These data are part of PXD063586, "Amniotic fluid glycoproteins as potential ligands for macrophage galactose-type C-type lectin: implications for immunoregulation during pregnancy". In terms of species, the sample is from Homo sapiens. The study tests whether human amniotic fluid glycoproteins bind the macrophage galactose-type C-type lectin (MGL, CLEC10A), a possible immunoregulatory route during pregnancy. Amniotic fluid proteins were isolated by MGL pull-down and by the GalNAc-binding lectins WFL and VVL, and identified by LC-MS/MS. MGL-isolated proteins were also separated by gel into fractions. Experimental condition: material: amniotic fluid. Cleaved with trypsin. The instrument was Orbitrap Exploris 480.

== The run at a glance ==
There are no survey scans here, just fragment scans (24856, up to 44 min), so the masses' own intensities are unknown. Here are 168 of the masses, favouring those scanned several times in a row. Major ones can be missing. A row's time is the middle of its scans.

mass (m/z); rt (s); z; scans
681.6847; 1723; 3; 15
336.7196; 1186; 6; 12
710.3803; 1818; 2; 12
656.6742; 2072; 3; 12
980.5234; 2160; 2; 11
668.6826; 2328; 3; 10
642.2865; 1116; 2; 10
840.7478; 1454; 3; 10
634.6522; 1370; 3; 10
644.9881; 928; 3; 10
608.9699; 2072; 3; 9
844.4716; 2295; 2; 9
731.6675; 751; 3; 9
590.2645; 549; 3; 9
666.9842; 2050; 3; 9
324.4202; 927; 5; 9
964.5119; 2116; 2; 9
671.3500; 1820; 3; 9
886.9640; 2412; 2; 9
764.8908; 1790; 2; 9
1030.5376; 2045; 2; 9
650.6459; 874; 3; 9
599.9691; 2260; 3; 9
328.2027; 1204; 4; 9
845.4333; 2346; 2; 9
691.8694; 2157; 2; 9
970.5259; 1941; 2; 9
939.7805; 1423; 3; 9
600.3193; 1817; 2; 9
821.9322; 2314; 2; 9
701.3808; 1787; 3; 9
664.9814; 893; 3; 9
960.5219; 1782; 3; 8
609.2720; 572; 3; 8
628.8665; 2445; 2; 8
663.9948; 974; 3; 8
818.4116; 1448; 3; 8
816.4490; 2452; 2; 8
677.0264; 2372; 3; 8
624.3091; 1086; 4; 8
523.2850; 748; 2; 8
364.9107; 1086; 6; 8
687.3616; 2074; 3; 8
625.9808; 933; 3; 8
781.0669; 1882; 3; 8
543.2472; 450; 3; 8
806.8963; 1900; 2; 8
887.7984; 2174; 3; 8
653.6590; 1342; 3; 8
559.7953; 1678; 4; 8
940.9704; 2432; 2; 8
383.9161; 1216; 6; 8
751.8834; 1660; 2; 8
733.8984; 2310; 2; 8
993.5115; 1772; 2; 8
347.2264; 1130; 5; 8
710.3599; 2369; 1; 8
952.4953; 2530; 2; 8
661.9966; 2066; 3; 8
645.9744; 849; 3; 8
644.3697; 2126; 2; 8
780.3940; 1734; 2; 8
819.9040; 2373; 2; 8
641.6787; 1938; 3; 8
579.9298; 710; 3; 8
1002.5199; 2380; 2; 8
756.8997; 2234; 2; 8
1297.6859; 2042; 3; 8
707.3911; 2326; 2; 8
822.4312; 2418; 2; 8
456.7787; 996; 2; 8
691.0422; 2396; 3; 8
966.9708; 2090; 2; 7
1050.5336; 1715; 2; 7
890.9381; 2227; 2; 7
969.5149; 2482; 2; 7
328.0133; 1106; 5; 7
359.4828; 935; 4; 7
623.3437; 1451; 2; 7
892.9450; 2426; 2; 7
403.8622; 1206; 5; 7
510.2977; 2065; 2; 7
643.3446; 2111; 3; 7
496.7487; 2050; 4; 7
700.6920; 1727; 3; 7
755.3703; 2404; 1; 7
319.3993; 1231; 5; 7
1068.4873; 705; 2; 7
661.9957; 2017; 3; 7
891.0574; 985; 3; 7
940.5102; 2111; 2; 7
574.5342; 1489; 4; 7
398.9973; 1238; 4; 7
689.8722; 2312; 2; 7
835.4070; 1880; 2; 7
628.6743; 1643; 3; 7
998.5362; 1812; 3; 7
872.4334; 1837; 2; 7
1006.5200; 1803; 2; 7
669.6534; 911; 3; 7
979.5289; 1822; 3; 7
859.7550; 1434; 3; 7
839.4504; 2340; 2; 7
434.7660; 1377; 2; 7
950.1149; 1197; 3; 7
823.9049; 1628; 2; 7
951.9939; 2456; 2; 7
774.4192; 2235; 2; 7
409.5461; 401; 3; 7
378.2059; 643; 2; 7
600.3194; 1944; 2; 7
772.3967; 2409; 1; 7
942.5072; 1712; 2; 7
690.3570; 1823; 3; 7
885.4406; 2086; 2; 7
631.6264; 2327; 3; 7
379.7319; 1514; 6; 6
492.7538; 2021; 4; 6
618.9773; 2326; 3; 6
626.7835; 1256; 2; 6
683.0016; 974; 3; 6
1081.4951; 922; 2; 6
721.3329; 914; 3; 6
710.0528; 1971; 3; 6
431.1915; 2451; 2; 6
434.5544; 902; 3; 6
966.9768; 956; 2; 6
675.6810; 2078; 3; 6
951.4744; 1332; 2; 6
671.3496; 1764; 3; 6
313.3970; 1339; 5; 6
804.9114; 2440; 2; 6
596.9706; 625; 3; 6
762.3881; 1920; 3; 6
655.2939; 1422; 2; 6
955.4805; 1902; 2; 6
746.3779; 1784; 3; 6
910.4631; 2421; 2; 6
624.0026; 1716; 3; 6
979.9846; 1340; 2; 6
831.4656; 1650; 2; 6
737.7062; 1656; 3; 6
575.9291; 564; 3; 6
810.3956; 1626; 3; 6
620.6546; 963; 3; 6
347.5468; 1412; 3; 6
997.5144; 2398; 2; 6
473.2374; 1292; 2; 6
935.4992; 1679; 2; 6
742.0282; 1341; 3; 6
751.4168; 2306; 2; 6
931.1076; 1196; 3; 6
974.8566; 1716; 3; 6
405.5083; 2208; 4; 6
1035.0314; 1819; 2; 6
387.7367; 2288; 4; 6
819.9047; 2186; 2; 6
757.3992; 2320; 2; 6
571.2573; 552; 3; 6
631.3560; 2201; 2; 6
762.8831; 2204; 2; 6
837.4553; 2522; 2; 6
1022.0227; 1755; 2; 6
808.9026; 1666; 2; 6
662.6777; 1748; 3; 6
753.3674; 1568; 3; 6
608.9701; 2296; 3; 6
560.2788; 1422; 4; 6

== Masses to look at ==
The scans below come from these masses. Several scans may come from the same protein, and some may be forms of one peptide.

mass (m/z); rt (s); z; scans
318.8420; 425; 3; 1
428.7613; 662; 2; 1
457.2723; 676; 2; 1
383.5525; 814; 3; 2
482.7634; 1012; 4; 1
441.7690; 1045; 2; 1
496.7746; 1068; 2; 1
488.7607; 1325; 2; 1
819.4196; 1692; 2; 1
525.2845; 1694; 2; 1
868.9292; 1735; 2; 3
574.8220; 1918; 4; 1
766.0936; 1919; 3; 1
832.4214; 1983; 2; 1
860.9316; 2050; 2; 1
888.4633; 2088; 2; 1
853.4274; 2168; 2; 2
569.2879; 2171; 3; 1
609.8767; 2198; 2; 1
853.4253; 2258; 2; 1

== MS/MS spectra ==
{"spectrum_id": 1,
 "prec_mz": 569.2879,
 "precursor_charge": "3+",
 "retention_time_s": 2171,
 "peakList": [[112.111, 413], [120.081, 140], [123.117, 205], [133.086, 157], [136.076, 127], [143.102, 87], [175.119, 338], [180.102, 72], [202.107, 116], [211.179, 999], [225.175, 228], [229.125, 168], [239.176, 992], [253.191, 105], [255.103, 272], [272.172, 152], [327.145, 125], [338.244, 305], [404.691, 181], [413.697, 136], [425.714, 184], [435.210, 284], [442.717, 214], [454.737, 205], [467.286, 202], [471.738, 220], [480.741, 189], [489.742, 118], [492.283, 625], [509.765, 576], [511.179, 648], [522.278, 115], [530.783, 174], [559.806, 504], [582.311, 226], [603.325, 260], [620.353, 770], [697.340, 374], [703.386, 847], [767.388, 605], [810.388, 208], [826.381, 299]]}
Labelled peaks: 175.119 [y1+ +R] | 620.353 [y5+] | 767.388 [y6+ +M(ox)] | 239.176 [b2+ +(+26)-VL] | 338.244 [b3+ +V] | 467.286 [b4+ +E] | 582.311 [b5+ +D] | 697.340 [b6+ +D] | 826.381 [b7+ +E] | 603.325 [y5-NH3+] | 703.386 [y6-CH4SO+] | 211.179 [a2+] | 120.081 [imm. F]
Peptide: (+26)-VLVEDDEIM(ox)QGFIR (0.85)

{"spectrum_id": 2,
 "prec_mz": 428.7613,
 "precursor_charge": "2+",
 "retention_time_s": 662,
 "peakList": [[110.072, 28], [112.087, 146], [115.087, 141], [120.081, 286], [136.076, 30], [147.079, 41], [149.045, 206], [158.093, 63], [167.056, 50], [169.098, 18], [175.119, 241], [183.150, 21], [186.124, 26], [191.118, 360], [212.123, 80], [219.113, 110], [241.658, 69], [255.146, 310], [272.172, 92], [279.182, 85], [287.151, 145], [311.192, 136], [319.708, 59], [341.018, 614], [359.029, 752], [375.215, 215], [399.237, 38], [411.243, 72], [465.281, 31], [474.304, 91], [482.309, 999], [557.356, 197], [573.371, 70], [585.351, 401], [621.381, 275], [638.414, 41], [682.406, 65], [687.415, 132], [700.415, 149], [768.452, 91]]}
Labelled peaks: 175.119 [y1+ +R] | 272.172 [y2+ +P] | 482.309 [y4+ +PL] | 241.658 [y4++] | 638.414 [y5+ +R] | 319.708 [y5++] | 219.113 [b2+ +AF] | 375.215 [b3+ +R] | 585.351 [b5+ +PL] | 682.406 [b6+ +P] | 158.093 [y1-NH3+] | 255.146 [y2-NH3+] | 465.281 [y4-NH3+] | 621.381 [y5-NH3+] | 311.192 [y5-NH3++] | 768.452 [y6-NH3+] | 191.118 [a2+] | 557.356 [a5+] | 112.087 [imm. R-NH3] | 120.081 [imm. F]
Peptide: AFRPLPR (0.85)

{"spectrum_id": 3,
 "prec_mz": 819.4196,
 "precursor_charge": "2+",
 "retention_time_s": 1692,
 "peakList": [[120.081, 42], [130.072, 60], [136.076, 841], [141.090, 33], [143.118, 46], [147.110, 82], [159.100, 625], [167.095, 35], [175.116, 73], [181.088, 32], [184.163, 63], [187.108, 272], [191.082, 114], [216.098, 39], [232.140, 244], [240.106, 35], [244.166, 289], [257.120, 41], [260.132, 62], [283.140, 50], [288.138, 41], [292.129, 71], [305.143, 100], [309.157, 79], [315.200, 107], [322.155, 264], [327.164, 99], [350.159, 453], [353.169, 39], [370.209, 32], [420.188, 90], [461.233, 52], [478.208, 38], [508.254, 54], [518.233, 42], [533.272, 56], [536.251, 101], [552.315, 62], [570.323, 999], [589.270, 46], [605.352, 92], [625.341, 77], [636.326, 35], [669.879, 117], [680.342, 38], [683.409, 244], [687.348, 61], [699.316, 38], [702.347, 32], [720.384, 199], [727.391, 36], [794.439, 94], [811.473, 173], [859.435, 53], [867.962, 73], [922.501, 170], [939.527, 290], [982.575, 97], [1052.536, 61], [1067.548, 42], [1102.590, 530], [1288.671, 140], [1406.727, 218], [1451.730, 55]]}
Labelled peaks: 244.166 [y2+ +PK] | 315.200 [y3+ +A] | 570.323 [y6+ +PGT] | 683.409 [y7+ +L] | 811.473 [y8+ +Q] | 939.527 [y9+ +Q] | 1102.590 [y10+ +Y] | 1288.671 [y11+ +W] | 536.251 [b4+] | 699.316 [b5+ +Y] | 552.315 [y6-H2O+] | 794.439 [y8-NH3+] | 922.501 [y9-NH3+] | 636.326 [y11-NH3++] | 508.254 [a4+] | 187.108 [internal VS] | 292.129 [internal YQ] | 327.164 [internal PGTA] | 370.209 [internal QQL] | 420.188 [internal YQQ] | 478.208 [internal WYQ] | 533.272 [internal YQQL] | 136.076 [imm. Y]
Peptide: YVSWYQQLPGTAPK (0.99)

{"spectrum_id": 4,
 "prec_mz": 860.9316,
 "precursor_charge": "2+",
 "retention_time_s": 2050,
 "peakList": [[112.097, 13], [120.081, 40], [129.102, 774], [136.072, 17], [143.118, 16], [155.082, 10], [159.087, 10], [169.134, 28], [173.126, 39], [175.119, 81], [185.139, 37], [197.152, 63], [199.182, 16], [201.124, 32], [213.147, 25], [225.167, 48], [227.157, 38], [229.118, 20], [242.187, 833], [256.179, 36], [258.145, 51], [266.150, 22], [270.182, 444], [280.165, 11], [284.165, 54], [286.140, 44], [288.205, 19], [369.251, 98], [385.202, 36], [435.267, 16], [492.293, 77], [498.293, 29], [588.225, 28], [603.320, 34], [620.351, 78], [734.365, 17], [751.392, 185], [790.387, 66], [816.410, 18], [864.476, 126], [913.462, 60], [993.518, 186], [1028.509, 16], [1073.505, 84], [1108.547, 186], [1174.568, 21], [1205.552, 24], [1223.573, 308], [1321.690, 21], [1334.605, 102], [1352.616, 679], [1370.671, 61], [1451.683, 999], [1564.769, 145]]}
Labelled peaks: 175.119 [y1+ +R] | 288.205 [y2+ +I] | 435.267 [y3+ +F] | 492.293 [y4+ +G] | 620.351 [y5+ +Q] | 751.392 [y6+ +M] | 864.476 [y7+ +I] | 993.518 [y8+ +E] | 1108.547 [y9+ +D] | 1223.573 [y10+ +D] | 1352.616 [y11+ +E] | 1451.683 [y12+ +V] | 1564.769 [y13+ +L] | 270.182 [b2+ +(cam)-VL] | 369.251 [b3+ +V] | 498.293 [b4+ +E] | 603.320 [y5-NH3+] | 734.365 [y6-NH3+] | 1205.552 [y10-H2O+] | 1334.605 [y11-H2O+] | 129.102 [a1+] | 242.187 [a2+] | 201.124 [internal VE-CO] | 229.118 [internal VE] | 120.081 [imm. F]
Peptide: (cam)-VLVEDDEIMQGFIR (0.80)

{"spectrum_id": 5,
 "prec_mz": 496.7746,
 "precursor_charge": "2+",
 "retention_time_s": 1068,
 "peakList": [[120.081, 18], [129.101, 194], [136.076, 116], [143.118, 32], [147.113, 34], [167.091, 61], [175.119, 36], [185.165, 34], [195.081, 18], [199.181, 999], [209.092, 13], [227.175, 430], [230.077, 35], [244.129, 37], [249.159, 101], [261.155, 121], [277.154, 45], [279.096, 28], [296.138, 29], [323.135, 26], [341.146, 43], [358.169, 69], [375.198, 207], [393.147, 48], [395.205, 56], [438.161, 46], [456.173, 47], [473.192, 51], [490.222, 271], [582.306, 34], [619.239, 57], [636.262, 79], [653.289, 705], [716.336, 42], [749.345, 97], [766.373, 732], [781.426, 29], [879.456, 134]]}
Labelled peaks: 147.113 [y1+ +K] | 261.155 [y2+ +N] | 375.198 [y3+ +N] | 490.222 [y4+ +D] | 653.289 [y5+ +Y] | 766.373 [y6+ +I] | 879.456 [y7+ +L] | 227.175 [b2+ +LL] | 129.101 [y1-H2O+] | 244.129 [y2-NH3+] | 358.169 [y3-NH3+] | 636.262 [y5-NH3+] | 749.345 [y6-NH3+] | 199.181 [a2+] | 230.077 [internal DN] | 249.159 [internal IY-CO] | 277.154 [internal IY] | 279.096 [internal YD] | 136.076 [imm. Y]
Peptide: LLIYDNNK (0.99)

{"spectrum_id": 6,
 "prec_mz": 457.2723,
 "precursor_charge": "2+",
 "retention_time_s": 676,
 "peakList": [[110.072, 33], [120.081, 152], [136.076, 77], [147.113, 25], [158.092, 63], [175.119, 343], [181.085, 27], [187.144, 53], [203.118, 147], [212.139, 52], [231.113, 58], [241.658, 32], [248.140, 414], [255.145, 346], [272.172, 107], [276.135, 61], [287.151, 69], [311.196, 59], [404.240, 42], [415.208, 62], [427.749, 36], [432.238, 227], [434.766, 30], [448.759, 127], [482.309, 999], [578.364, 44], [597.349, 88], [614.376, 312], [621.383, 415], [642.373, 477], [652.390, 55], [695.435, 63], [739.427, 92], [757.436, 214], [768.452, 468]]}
Against scan 2, the neutral mass is about 57.02 Da heavier. Recurring here: scan 2's y1+, y2+, y4+ and y4++. Moved by the same mass: scan 2's b2+ to 276.135, b3+ to 432.238, b5+ to 642.373, b6+ to 739.427.
Labelled peaks: 175.119 [y1+ +R] | 272.172 [y2+ +P] | 482.309 [y4+ +PL] | 241.658 [y4++] | 276.135 [b2+ +(cam)-AF] | 432.238 [b3+ +R] | 642.373 [b5+ +PL] | 739.427 [b6+ +P] | 158.092 [y1-NH3+] | 255.145 [y2-NH3+] | 621.383 [y5-NH3+] | 311.196 [y5-NH3++] | 768.452 [y6-NH3+] | 415.208 [b3-NH3+] | 248.140 [a2+] | 404.240 [a3+] | 614.376 [a5+] | 448.759 [parent-NH3++] | 120.081 [imm. F]
Peptide: (cam)-AFRPLPR (0.55)

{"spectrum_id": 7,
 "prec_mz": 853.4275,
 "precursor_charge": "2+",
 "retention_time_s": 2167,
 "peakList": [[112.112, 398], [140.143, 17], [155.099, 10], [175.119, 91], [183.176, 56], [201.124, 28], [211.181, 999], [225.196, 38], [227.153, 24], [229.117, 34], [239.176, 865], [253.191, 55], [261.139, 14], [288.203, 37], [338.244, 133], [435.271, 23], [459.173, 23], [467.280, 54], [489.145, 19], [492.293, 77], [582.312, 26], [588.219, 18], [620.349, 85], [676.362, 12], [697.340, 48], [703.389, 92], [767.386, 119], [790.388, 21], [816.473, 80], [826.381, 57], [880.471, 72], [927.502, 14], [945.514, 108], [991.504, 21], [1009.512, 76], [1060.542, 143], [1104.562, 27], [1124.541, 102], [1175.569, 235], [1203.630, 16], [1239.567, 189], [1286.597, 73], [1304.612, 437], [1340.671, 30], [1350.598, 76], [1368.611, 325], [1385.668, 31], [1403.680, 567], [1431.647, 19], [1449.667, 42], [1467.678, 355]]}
Same neutral mass as scan 1, in a different charge state and at about the same time. Shared peaks include that scan's b2+, b3+, b5+, b6+, b7+, y1+, y5+ and y6+.
Labelled peaks: 175.119 [y1+ +R] | 288.203 [y2+ +I] | 435.271 [y3+ +F] | 492.293 [y4+ +G] | 620.349 [y5+ +Q] | 767.386 [y6+ +M(ox)] | 880.471 [y7+ +I] | 1009.512 [y8+ +E] | 1124.541 [y9+ +D] | 1239.567 [y10+ +D] | 1368.611 [y11+ +E] | 1467.678 [y12+ +V] | 239.176 [b2+ +(+26)-VL] | 338.244 [b3+ +V] | 582.312 [b5+ +ED] | 697.340 [b6+ +D] | 826.381 [b7+ +E] | 703.389 [y6-CH4SO+] | 816.473 [y7-CH4SO+] | 945.514 [y8-CH4SO+] | 991.504 [y8-H2O+] | 1060.542 [y9-CH4SO+] | 1175.569 [y10-CH4SO+] | 1304.612 [y11-CH4SO+] | 1350.598 [y11-H2O+] | 1403.680 [y12-CH4SO+] | 1449.667 [y12-H2O+] | 211.181 [a2+] | 201.124 [internal VE-CO] | 229.117 [internal VE] | 459.173 [internal VEDD] | 489.145 [internal EDDE]
Peptide: (+26)-VLVEDDEIM(ox)QGFIR (0.85)

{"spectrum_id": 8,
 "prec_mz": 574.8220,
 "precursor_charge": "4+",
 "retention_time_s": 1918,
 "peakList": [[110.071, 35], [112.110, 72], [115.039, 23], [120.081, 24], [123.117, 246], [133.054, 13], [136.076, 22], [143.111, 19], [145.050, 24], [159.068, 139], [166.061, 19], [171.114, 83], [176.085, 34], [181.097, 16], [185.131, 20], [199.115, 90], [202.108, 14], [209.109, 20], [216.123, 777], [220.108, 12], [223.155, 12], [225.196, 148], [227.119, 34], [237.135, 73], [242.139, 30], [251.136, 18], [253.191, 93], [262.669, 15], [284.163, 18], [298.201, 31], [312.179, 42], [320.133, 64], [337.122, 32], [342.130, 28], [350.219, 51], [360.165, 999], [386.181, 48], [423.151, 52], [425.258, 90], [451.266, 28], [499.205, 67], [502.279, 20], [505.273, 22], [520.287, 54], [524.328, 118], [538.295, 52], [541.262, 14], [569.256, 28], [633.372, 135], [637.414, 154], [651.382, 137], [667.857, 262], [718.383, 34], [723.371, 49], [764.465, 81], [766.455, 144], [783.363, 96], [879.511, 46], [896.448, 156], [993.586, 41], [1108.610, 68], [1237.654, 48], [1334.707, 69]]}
Labelled peaks: 312.179 [y2+ +HR] | 425.258 [y3+ +L] | 524.328 [y4+ +V] | 262.669 [y4++] | 637.414 [y5+ +I] | 766.455 [y6+ +E] | 993.586 [y8+ +NL] | 1108.610 [y9+ +D] | 1237.654 [y10+ +E] | 1334.707 [y11+ +P] | 667.857 [y11++] | 718.383 [y12++ +T] | 237.135 [b2+ +VH] | 350.219 [b3+ +I] | 451.266 [b4+ +T] | 538.295 [b5+ +S] | 651.382 [b6+ +L] | 764.465 [b7+ +L] | 520.287 [b5-H2O+] | 633.372 [b6-H2O+] | 342.130 [internal PED] | 569.256 [internal PEDNL] | 110.071 [imm. H]
Peptide: VHITSLLPTPEDNLEIVLHR (0.99)

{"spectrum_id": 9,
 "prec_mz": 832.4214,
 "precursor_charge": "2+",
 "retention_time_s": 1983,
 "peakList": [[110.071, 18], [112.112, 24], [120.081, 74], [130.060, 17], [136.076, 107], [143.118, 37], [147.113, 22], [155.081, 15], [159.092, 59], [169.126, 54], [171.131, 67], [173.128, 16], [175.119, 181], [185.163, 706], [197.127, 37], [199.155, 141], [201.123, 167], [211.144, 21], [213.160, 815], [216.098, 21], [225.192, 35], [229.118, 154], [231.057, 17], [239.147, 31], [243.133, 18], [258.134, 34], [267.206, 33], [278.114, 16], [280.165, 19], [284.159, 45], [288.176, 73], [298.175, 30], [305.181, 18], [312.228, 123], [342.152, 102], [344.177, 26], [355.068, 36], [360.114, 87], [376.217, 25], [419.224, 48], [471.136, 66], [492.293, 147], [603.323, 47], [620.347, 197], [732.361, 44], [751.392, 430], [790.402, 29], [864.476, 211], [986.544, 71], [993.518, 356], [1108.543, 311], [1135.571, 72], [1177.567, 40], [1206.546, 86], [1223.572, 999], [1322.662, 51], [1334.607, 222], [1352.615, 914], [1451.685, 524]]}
Against scan 7, the neutral mass is about 42.01 Da lighter. Shared peaks include that scan's y1+, y4+ and y5+.
Labelled peaks: 175.119 [y1+ +R] | 492.293 [y4+ +GFI] | 620.347 [y5+ +Q] | 751.392 [y6+ +M] | 864.476 [y7+ +I] | 993.518 [y8+ +E] | 1108.543 [y9+ +D] | 1223.572 [y10+ +D] | 1352.615 [y11+ +E] | 1451.685 [y12+ +V] | 213.160 [b2+ +VL] | 312.228 [b3+ +V] | 603.323 [y5-NH3+] | 1206.546 [y10-NH3+] | 1334.607 [y11-H2O+] | 185.163 [a2+] | 201.123 [internal VE-CO] | 229.118 [internal VE] | 243.133 [internal EI] | 120.081 [imm. F]
Peptide: VLVEDDEIMQGFIR (0.99)

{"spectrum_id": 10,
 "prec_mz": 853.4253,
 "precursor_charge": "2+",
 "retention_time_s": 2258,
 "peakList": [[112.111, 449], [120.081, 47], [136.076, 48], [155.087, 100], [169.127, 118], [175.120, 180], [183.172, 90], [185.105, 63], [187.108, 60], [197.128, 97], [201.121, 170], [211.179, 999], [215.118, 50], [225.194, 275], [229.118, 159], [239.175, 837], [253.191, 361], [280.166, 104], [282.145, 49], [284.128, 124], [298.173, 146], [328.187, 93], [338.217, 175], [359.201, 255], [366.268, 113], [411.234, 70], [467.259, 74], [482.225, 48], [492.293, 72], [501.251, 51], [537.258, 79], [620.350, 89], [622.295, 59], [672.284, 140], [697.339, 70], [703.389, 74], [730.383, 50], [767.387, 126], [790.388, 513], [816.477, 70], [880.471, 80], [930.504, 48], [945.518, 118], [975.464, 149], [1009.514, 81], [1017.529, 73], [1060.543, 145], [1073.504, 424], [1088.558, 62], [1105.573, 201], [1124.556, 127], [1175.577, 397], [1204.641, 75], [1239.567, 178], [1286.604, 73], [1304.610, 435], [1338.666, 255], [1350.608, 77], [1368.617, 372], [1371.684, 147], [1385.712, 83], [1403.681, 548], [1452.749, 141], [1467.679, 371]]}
The same precursor as scan 7, but 2 min later. Recurring here: scan 7's y4+, y5+, y6+, y7+, y8+, y10+, y11+ and y12+.
Labelled peaks: 175.120 [y1+ +R] | 492.293 [y4+ +GFI] | 620.350 [y5+ +Q] | 767.387 [y6+ +M(ox)] | 880.471 [y7+ +I] | 1009.514 [y8+ +E] | 1239.567 [y10+ +DD] | 1368.617 [y11+ +E] | 1467.679 [y12+ +V] | 239.175 [b2+ +(+26)-VL] | 697.339 [b6+] | 703.389 [y6-CH4SO+] | 816.477 [y7-CH4SO+] | 945.518 [y8-CH4SO+] | 1060.543 [y9-CH4SO+] | 1175.577 [y10-CH4SO+] | 1304.610 [y11-CH4SO+] | 1350.608 [y11-H2O+] | 1403.681 [y12-CH4SO+] | 211.179 [a2+] | 120.081 [imm. F]
Peptide: (+26)-VLVEDDEIM(ox)QGFIR (0.80)

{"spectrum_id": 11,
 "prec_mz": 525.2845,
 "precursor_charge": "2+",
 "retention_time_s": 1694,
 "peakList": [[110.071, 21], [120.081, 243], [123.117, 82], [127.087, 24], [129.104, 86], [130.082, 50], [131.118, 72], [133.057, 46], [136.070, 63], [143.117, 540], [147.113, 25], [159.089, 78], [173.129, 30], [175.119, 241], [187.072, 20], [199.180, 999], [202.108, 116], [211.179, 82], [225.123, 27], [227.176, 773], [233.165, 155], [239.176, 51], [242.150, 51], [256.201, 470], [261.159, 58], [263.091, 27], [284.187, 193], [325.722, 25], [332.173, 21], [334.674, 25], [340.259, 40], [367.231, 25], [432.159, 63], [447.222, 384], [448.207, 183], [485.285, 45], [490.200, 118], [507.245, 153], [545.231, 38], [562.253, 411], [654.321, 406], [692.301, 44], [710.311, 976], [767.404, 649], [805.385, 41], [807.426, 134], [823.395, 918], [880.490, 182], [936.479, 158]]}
Compared with scan 5, the neutral mass is about 57.02 Da heavier. The peaks in common include that scan's b2+, y1+ and y2+. Moved by the same mass: scan 5's y5+ to 710.311, y6+ to 823.395, y7+ to 936.479.
Labelled peaks: 147.113 [y1+ +K] | 261.159 [y2+ +N] | 710.311 [y5+ +YD(cam)N] | 823.395 [y6+ +I] | 936.479 [y7+ +L] | 227.176 [b2+ +LL] | 340.259 [b3+ +I] | 129.104 [y1-H2O+] | 692.301 [y5-H2O+] | 805.385 [y6-H2O+] | 199.180 [a2+]
Peptide: LLIYD(cam)NNK (0.70)

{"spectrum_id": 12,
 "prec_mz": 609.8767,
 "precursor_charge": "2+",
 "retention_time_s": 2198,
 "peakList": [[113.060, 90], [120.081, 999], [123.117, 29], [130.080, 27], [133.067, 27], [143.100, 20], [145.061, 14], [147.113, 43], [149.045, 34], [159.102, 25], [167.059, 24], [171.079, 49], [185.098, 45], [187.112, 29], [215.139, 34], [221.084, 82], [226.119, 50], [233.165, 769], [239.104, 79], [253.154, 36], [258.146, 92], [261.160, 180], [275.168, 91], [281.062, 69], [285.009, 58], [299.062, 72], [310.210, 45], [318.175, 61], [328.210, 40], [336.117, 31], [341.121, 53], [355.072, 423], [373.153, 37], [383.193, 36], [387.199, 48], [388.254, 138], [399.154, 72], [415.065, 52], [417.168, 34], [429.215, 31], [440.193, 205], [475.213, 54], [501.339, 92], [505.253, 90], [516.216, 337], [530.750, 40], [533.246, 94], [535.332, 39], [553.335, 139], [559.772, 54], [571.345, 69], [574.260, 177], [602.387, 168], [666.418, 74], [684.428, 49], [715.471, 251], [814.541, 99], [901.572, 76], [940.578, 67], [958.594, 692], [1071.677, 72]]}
Labelled peaks: 147.113 [y1+ +K] | 275.168 [y2+ +Q] | 388.254 [y3+ +L] | 501.339 [y4+ +L] | 602.387 [y5+ +T] | 715.471 [y6+ +L] | 814.541 [y7+ +V] | 901.572 [y8+ +S] | 958.594 [y9+ +G] | 1071.677 [y10+ +L] | 261.160 [b2+ +FL] | 258.146 [y2-NH3+] | 940.578 [y9-H2O+] | 387.199 [b4-H2O+] | 233.165 [a2+] | 145.061 [internal GS] | 215.139 [internal LT] | 120.081 [imm. F]
Peptide: FLGSVLTLLQK (0.99)

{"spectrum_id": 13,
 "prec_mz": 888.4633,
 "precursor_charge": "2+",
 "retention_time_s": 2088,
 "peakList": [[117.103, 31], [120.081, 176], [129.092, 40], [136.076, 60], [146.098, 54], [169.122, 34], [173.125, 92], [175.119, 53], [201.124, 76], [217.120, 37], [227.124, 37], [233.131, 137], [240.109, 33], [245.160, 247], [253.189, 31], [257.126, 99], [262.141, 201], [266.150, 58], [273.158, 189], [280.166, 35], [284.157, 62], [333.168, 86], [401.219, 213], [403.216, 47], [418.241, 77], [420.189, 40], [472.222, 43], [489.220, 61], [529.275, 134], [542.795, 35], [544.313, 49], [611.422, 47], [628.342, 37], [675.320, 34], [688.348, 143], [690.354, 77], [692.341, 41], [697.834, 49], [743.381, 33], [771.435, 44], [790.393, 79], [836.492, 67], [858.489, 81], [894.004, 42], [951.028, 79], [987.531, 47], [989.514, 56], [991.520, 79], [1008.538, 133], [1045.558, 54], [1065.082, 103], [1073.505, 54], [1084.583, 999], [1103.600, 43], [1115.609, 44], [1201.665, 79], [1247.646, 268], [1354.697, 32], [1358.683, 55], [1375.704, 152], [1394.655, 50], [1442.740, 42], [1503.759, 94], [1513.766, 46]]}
Labelled peaks: 175.119 [y1+ +R] | 611.422 [y5+] | 858.489 [y7+ +SC(cam)] | 987.531 [y8+ +E] | 1084.583 [y9+ +P] | 542.795 [y9++] | 1247.646 [y10+ +Y] | 1375.704 [y11+ +Q] | 1503.759 [y12+ +Q] | 273.158 [b2+ +(+26)-VF] | 401.219 [b3+ +Q] | 529.275 [b4+ +Q] | 692.341 [b5+ +Y] | 1358.683 [y11-NH3+] | 743.381 [y12-H2O++] | 675.320 [b5-NH3+] | 257.126 [internal QQ] | 420.189 [internal QQY] | 120.081 [imm. F] | 136.076 [imm. Y]
Peptide: (+26)-VFQQYPESC(cam)PLIIR (0.85)

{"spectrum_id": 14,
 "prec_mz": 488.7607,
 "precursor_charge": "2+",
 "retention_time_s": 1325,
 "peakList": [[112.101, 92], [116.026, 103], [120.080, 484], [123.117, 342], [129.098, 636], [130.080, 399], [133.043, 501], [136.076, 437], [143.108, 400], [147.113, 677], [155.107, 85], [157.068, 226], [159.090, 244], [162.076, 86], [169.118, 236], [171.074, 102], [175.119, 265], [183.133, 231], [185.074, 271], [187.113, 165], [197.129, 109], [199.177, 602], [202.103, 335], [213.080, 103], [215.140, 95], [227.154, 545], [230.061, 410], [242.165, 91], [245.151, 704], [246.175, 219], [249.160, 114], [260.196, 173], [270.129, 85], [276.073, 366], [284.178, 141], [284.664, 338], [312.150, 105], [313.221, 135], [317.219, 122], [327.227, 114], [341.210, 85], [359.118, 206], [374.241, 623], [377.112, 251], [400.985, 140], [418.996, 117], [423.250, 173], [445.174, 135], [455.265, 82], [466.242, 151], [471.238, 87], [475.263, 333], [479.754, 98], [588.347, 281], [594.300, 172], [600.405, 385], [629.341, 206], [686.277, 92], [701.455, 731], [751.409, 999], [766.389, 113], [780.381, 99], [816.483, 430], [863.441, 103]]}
Labelled peaks: 147.113 [y1+ +K] | 260.196 [y2+ +I] | 317.219 [y3+ +G] | 374.241 [y4+ +G] | 600.405 [y6+ +LL] | 701.455 [y7+ +T] | 816.483 [y8+ +D] | 377.112 [b3+ +C(cam)DT] | 133.043 [a1+] | 479.754 [parent-H2O++]
Peptide: C(cam)DTLLGGIK (0.99)

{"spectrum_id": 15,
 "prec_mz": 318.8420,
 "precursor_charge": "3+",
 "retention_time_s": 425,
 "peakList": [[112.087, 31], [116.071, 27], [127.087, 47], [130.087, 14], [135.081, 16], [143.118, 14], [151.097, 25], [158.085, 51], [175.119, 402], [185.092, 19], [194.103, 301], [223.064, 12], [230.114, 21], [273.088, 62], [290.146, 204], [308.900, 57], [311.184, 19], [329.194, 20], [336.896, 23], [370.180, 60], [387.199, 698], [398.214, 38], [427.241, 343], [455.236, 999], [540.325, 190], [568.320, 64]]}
Labelled peaks: 175.119 [y1+ +R] | 290.146 [y2+ +D] | 387.199 [y3+ +P] | 194.103 [y3++] | 311.184 [b2+ +(cam)-RP] | 398.214 [b3+ +S] | 455.236 [b4+ +G] | 568.320 [b5+ +I] | 427.241 [a4+] | 540.325 [a5+] | 185.092 [internal PS] | 112.087 [imm. R-NH3]
Peptide: (cam)-RPSGIPDR (0.70)

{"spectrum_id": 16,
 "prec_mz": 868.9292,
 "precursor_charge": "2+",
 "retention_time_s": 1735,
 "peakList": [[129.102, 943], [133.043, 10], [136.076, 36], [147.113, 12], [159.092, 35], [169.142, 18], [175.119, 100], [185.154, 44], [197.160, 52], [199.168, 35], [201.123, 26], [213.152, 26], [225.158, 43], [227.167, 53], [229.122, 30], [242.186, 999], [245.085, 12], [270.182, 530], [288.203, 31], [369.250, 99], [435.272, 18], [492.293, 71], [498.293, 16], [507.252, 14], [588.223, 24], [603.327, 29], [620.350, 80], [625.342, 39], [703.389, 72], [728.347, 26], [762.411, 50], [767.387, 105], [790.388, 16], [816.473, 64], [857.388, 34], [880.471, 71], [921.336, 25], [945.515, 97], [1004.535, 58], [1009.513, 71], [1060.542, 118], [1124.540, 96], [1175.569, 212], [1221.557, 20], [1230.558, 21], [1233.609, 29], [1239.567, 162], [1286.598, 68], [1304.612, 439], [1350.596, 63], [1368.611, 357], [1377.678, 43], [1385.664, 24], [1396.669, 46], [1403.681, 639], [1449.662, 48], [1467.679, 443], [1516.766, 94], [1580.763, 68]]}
Compared with scan 1, this peptide measures about 31.00 Da heavier. The peaks in common include scan 1's y1+, y5+ and y6+. Shifted by that mass: that scan's b2+ to 270.182, b3+ to 369.250, b4+ to 498.293, b6+ to 728.347, b7+ to 857.388.
Labelled peaks: 175.119 [y1+ +R] | 288.203 [y2+ +I] | 435.272 [y3+ +F] | 492.293 [y4+ +G] | 620.350 [y5+ +Q] | 767.387 [y6+ +M(ox)] | 880.471 [y7+ +I] | 1009.513 [y8+ +E] | 1124.540 [y9+ +D] | 1239.567 [y10+ +D] | 1368.611 [y11+ +E] | 1467.679 [y12+ +V] | 1580.763 [y13+ +L] | 270.182 [b2+ +(cam)-VL] | 369.250 [b3+ +V] | 498.293 [b4+ +E] | 728.347 [b6+ +DD] | 857.388 [b7+ +E] | 1449.662 [b12+] | 603.327 [y5-NH3+] | 703.389 [y6-CH4SO+] | 816.473 [y7-CH4SO+] | 945.515 [y8-CH4SO+] | 1060.542 [y9-CH4SO+] | 1175.569 [y10-CH4SO+] | 1221.557 [y10-H2O+] | 1304.612 [y11-CH4SO+] | 1350.596 [y11-H2O+] | 1403.681 [y12-CH4SO+] | 1516.766 [y13-CH4SO+] | 1385.664 [b12-CH4SO+] | 129.102 [a1+] | 242.186 [a2+]
Peptide: (cam)-VLVEDDEIM(ox)QGFIR (0.85)

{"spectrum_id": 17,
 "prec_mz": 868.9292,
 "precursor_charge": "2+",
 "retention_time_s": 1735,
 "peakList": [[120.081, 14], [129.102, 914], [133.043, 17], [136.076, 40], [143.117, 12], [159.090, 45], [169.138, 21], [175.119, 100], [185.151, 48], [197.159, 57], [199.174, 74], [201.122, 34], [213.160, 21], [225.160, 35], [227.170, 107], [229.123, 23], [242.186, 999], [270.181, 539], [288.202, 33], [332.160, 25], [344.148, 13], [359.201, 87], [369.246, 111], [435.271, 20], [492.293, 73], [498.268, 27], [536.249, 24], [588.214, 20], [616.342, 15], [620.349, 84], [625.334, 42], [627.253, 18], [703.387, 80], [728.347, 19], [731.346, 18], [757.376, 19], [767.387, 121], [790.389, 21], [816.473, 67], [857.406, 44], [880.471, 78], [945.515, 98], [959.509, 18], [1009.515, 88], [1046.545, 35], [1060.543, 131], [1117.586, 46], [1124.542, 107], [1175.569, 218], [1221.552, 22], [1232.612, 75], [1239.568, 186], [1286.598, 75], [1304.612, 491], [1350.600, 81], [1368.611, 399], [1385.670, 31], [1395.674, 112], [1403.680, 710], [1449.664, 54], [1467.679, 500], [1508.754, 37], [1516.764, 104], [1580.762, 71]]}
Same precursor as scan 16 and at about the same time. Recurring here: scan 16's y6+, y7+, y8+, y9+, y10+, y11+, y12+ and y13+.
Labelled peaks: 175.119 [y1+ +R] | 288.202 [y2+ +I] | 435.271 [y3+ +F] | 492.293 [y4+ +G] | 620.349 [y5+ +Q] | 767.387 [y6+ +M(ox)] | 880.471 [y7+ +I] | 1009.515 [y8+ +E] | 1124.542 [y9+ +D] | 1239.568 [y10+ +D] | 1368.611 [y11+ +E] | 1467.679 [y12+ +V] | 1580.762 [y13+ +L] | 270.181 [b2+ +(cam)-VL] | 369.246 [b3+ +V] | 728.347 [b6+ +EDD] | 1449.664 [b12+] | 703.387 [y6-CH4SO+] | 816.473 [y7-CH4SO+] | 945.515 [y8-CH4SO+] | 1060.543 [y9-CH4SO+] | 1175.569 [y10-CH4SO+] | 1221.552 [y10-H2O+] | 1304.612 [y11-CH4SO+] | 1350.600 [y11-H2O+] | 1403.680 [y12-CH4SO+] | 1516.764 [y13-CH4SO+] | 129.102 [a1+] | 242.186 [a2+] | 213.160 [internal LV] | 344.148 [internal VED] | 120.081 [imm. F]
Peptide: (cam)-VLVEDDEIM(ox)QGFIR (0.80)

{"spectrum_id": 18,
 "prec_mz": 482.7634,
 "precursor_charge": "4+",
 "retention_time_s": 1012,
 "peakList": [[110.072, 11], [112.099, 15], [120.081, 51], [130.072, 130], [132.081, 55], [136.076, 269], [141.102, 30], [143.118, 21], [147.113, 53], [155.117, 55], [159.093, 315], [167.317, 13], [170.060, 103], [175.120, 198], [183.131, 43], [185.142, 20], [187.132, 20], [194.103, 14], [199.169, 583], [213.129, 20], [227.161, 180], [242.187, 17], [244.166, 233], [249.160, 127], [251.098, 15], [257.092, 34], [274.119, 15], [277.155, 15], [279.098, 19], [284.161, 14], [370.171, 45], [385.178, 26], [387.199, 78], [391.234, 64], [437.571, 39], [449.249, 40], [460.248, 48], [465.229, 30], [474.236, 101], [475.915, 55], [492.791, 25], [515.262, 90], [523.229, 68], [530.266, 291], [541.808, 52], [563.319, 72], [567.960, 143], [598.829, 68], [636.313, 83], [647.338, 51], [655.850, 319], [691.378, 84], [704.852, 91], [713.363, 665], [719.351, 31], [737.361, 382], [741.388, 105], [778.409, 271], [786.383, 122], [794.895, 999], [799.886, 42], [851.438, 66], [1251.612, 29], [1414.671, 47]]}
Labelled peaks: 175.120 [y1+ +R] | 387.199 [y3+ +PD] | 194.103 [y3++] | 741.388 [y7+] | 449.249 [y8++ +R] | 541.808 [y9++ +K(cam)] | 598.829 [y10++ +N] | 655.850 [y11++ +N] | 437.571 [y11+++] | 713.363 [y12++ +D] | 475.915 [y12+++] | 794.895 [y13++ +Y] | 530.266 [y13+++] | 851.438 [y14++ +I] | 567.960 [y14+++] | 370.171 [y3-NH3+] | 647.338 [y11-NH3++] | 704.852 [y12-NH3++] | 786.383 [y13-NH3++] | 249.160 [internal IY-CO] | 277.155 [internal IY] | 279.098 [internal YD] | 136.076 [imm. Y]
Peptide: LLIYDNNK(cam)RPSGIPDR (0.90)

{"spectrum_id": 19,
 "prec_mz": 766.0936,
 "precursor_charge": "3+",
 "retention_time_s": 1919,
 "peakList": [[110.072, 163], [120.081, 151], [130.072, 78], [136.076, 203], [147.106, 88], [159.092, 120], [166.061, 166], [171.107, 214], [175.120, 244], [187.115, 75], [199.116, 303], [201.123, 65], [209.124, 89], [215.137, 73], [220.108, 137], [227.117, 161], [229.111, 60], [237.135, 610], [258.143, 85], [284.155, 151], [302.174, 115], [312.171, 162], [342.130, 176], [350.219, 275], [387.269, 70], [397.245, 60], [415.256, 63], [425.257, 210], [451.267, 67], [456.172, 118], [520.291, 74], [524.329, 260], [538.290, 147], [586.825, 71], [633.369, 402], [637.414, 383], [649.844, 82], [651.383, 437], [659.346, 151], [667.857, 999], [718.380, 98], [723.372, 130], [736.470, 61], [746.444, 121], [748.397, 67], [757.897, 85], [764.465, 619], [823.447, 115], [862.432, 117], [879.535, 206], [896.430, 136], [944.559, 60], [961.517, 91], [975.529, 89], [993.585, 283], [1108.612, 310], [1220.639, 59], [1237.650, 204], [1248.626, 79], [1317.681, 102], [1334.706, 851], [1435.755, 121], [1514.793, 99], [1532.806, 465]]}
The same neutral mass as scan 8, at another charge and at about the same time. Recurring here: scan 8's y4+, y5+, y8+, y9+, y10+, y11+, y11++ and y12++.
Labelled peaks: 175.120 [y1+ +R] | 425.257 [y3+ +LH] | 524.329 [y4+ +V] | 637.414 [y5+ +I] | 879.535 [y7+ +LE] | 993.585 [y8+ +N] | 1108.612 [y9+ +D] | 1237.650 [y10+ +E] | 1334.706 [y11+ +P] | 667.857 [y11++] | 1435.755 [y12+ +T] | 718.380 [y12++] | 1532.806 [y13+ +P] | 823.447 [y14++ +L] | 237.135 [b2+ +VH] | 350.219 [b3+ +I] | 451.267 [b4+ +T] | 651.383 [b6+ +SL] | 764.465 [b7+ +L] | 1317.681 [y11-NH3+] | 659.346 [y11-NH3++] | 1514.793 [y13-H2O+] | 757.897 [y13-H2O++] | 520.291 [b5-H2O+] | 633.369 [b6-H2O+] | 944.559 [b9-H2O+] | 736.470 [a7+] | 201.123 [internal SL] | 215.137 [internal IT] | 302.174 [internal ITS] | 342.130 [internal PED] | 415.256 [internal ITSL] | 456.172 [internal PEDN] | 110.072 [imm. H]
Peptide: VHITSLLPTPEDNLEIVLHR (0.99)

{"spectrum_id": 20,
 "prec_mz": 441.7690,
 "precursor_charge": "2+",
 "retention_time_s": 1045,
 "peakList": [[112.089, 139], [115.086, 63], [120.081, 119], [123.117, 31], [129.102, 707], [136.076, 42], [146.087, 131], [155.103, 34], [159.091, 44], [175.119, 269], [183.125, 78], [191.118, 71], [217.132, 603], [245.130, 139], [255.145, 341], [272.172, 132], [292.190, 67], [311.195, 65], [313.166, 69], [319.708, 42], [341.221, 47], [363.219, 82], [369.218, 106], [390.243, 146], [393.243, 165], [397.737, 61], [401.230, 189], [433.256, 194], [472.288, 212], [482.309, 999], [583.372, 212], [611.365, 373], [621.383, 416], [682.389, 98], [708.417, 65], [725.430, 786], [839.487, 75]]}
Relative to scan 2, the neutral mass is about 26.02 Da heavier. The peaks in common include scan 2's y1+, y2+, y4+ and y5++. Moved by the same mass: scan 2's b2+ to 245.130, b3+ to 401.230, b5+ to 611.365, b6+ to 708.417.
Labelled peaks: 175.119 [y1+ +R] | 272.172 [y2+ +P] | 482.309 [y4+ +PL] | 319.708 [y5++ +R] | 393.243 [y6++ +F] | 245.130 [b2+ +(+26)-AF] | 401.230 [b3+ +R] | 611.365 [b5+ +PL] | 708.417 [b6+ +P] | 255.145 [y2-NH3+] | 621.383 [y5-NH3+] | 311.195 [y5-NH3++] | 217.132 [a2+] | 583.372 [a5+] | 433.256 [parent-NH3++] | 120.081 [imm. F]
Peptide: (+26)-AFRPLPR (0.85)

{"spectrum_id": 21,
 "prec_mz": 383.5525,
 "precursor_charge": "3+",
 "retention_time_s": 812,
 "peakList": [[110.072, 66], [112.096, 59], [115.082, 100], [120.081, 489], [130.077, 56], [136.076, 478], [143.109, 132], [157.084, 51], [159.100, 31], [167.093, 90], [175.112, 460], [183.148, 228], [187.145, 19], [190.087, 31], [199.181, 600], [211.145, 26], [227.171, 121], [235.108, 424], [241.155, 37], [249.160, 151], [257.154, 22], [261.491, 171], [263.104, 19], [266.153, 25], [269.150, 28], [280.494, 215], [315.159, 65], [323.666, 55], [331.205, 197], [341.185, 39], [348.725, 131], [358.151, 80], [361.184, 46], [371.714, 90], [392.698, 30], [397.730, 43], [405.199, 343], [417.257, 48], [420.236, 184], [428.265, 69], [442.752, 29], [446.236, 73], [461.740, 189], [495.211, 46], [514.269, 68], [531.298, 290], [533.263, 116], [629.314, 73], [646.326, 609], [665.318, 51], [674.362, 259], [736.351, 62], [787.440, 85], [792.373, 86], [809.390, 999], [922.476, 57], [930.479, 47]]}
Relative to scan 5, the neutral mass is about 156.10 Da heavier. Shifted by that mass: scan 5's y2+ to 417.257 (y3+ here), y3+ to 531.298 (y4+ here), y4+ to 646.326 (y5+ here), y5+ to 809.390 (y6+ here), y6+ to 922.476 (y7+ here).
Labelled peaks: 417.257 [y3+ +NKR] | 531.298 [y4+ +N] | 266.153 [y4++] | 646.326 [y5+ +D] | 323.666 [y5++] | 809.390 [y6+ +Y] | 405.199 [y6++] | 922.476 [y7+ +I] | 461.740 [y7++] | 514.269 [y4-NH3+] | 199.181 [a2+] | 136.076 [imm. Y]
Peptide: LLIYDNNKR (0.99)

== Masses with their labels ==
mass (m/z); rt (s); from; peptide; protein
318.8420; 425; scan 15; (cam)-RPSGIPDR (uncertain); IGLV1-51 (or a close relative), if the peptide is right
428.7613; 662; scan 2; AFRPLPR; PAEP
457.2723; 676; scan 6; (cam)-AFRPLPR (uncertain); PAEP, if the peptide is right
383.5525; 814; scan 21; LLIYDNNKR; IGLV1-51
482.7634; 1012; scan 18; LLIYDNNK(cam)RPSGIPDR; IGLV1-51
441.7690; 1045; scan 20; (+26)-AFRPLPR; PAEP
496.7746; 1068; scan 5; LLIYDNNK; IGLV1-51
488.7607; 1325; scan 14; C(cam)DTLLGGIK; BPIFB4
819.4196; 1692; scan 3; YVSWYQQLPGTAPK; IGLV1-51
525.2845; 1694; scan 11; LLIYD(cam)NNK (uncertain); IGLV1-51, if the peptide is right
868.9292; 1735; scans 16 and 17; (cam)-VLVEDDEIM(ox)QGFIR; PAEP
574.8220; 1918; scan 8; VHITSLLPTPEDNLEIVLHR; PAEP
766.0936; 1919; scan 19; VHITSLLPTPEDNLEIVLHR; PAEP
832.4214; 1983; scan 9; VLVEDDEIMQGFIR; PAEP
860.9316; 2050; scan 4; (cam)-VLVEDDEIMQGFIR (uncertain); PAEP, if the peptide is right
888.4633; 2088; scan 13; (+26)-VFQQYPESC(cam)PLIIR; BPIFB4
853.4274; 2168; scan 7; (+26)-VLVEDDEIM(ox)QGFIR; PAEP
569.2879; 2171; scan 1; (+26)-VLVEDDEIM(ox)QGFIR; PAEP
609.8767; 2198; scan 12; FLGSVLTLLQK; BPIFB4
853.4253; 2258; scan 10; (+26)-VLVEDDEIM(ox)QGFIR (uncertain); PAEP, if the peptide is right

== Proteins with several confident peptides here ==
- Scans 1, 2, 7, 8, 9, 16, 19 and 20: 3 peptides of Glycodelin (PAEP, P09466). These scans cover residues 59-78 and 143-163 of its 180 residues. Scans 4, 6, 10 and 17 may belong here too.
- Scans 3, 5, 18 and 21: 4 peptides of Immunoglobulin lambda variable 1-51 (IGLV1-51, P01701). These scans cover residues 52-81 of its 117 residues. Scans 11 and 15 may belong here too.
- Scans 12, 13 and 14: 3 peptides of BPI fold-containing family B member 4 (BPIFB4, P59827). These scans cover residues 295-303, 426-436 and 467-480 of its 614 residues.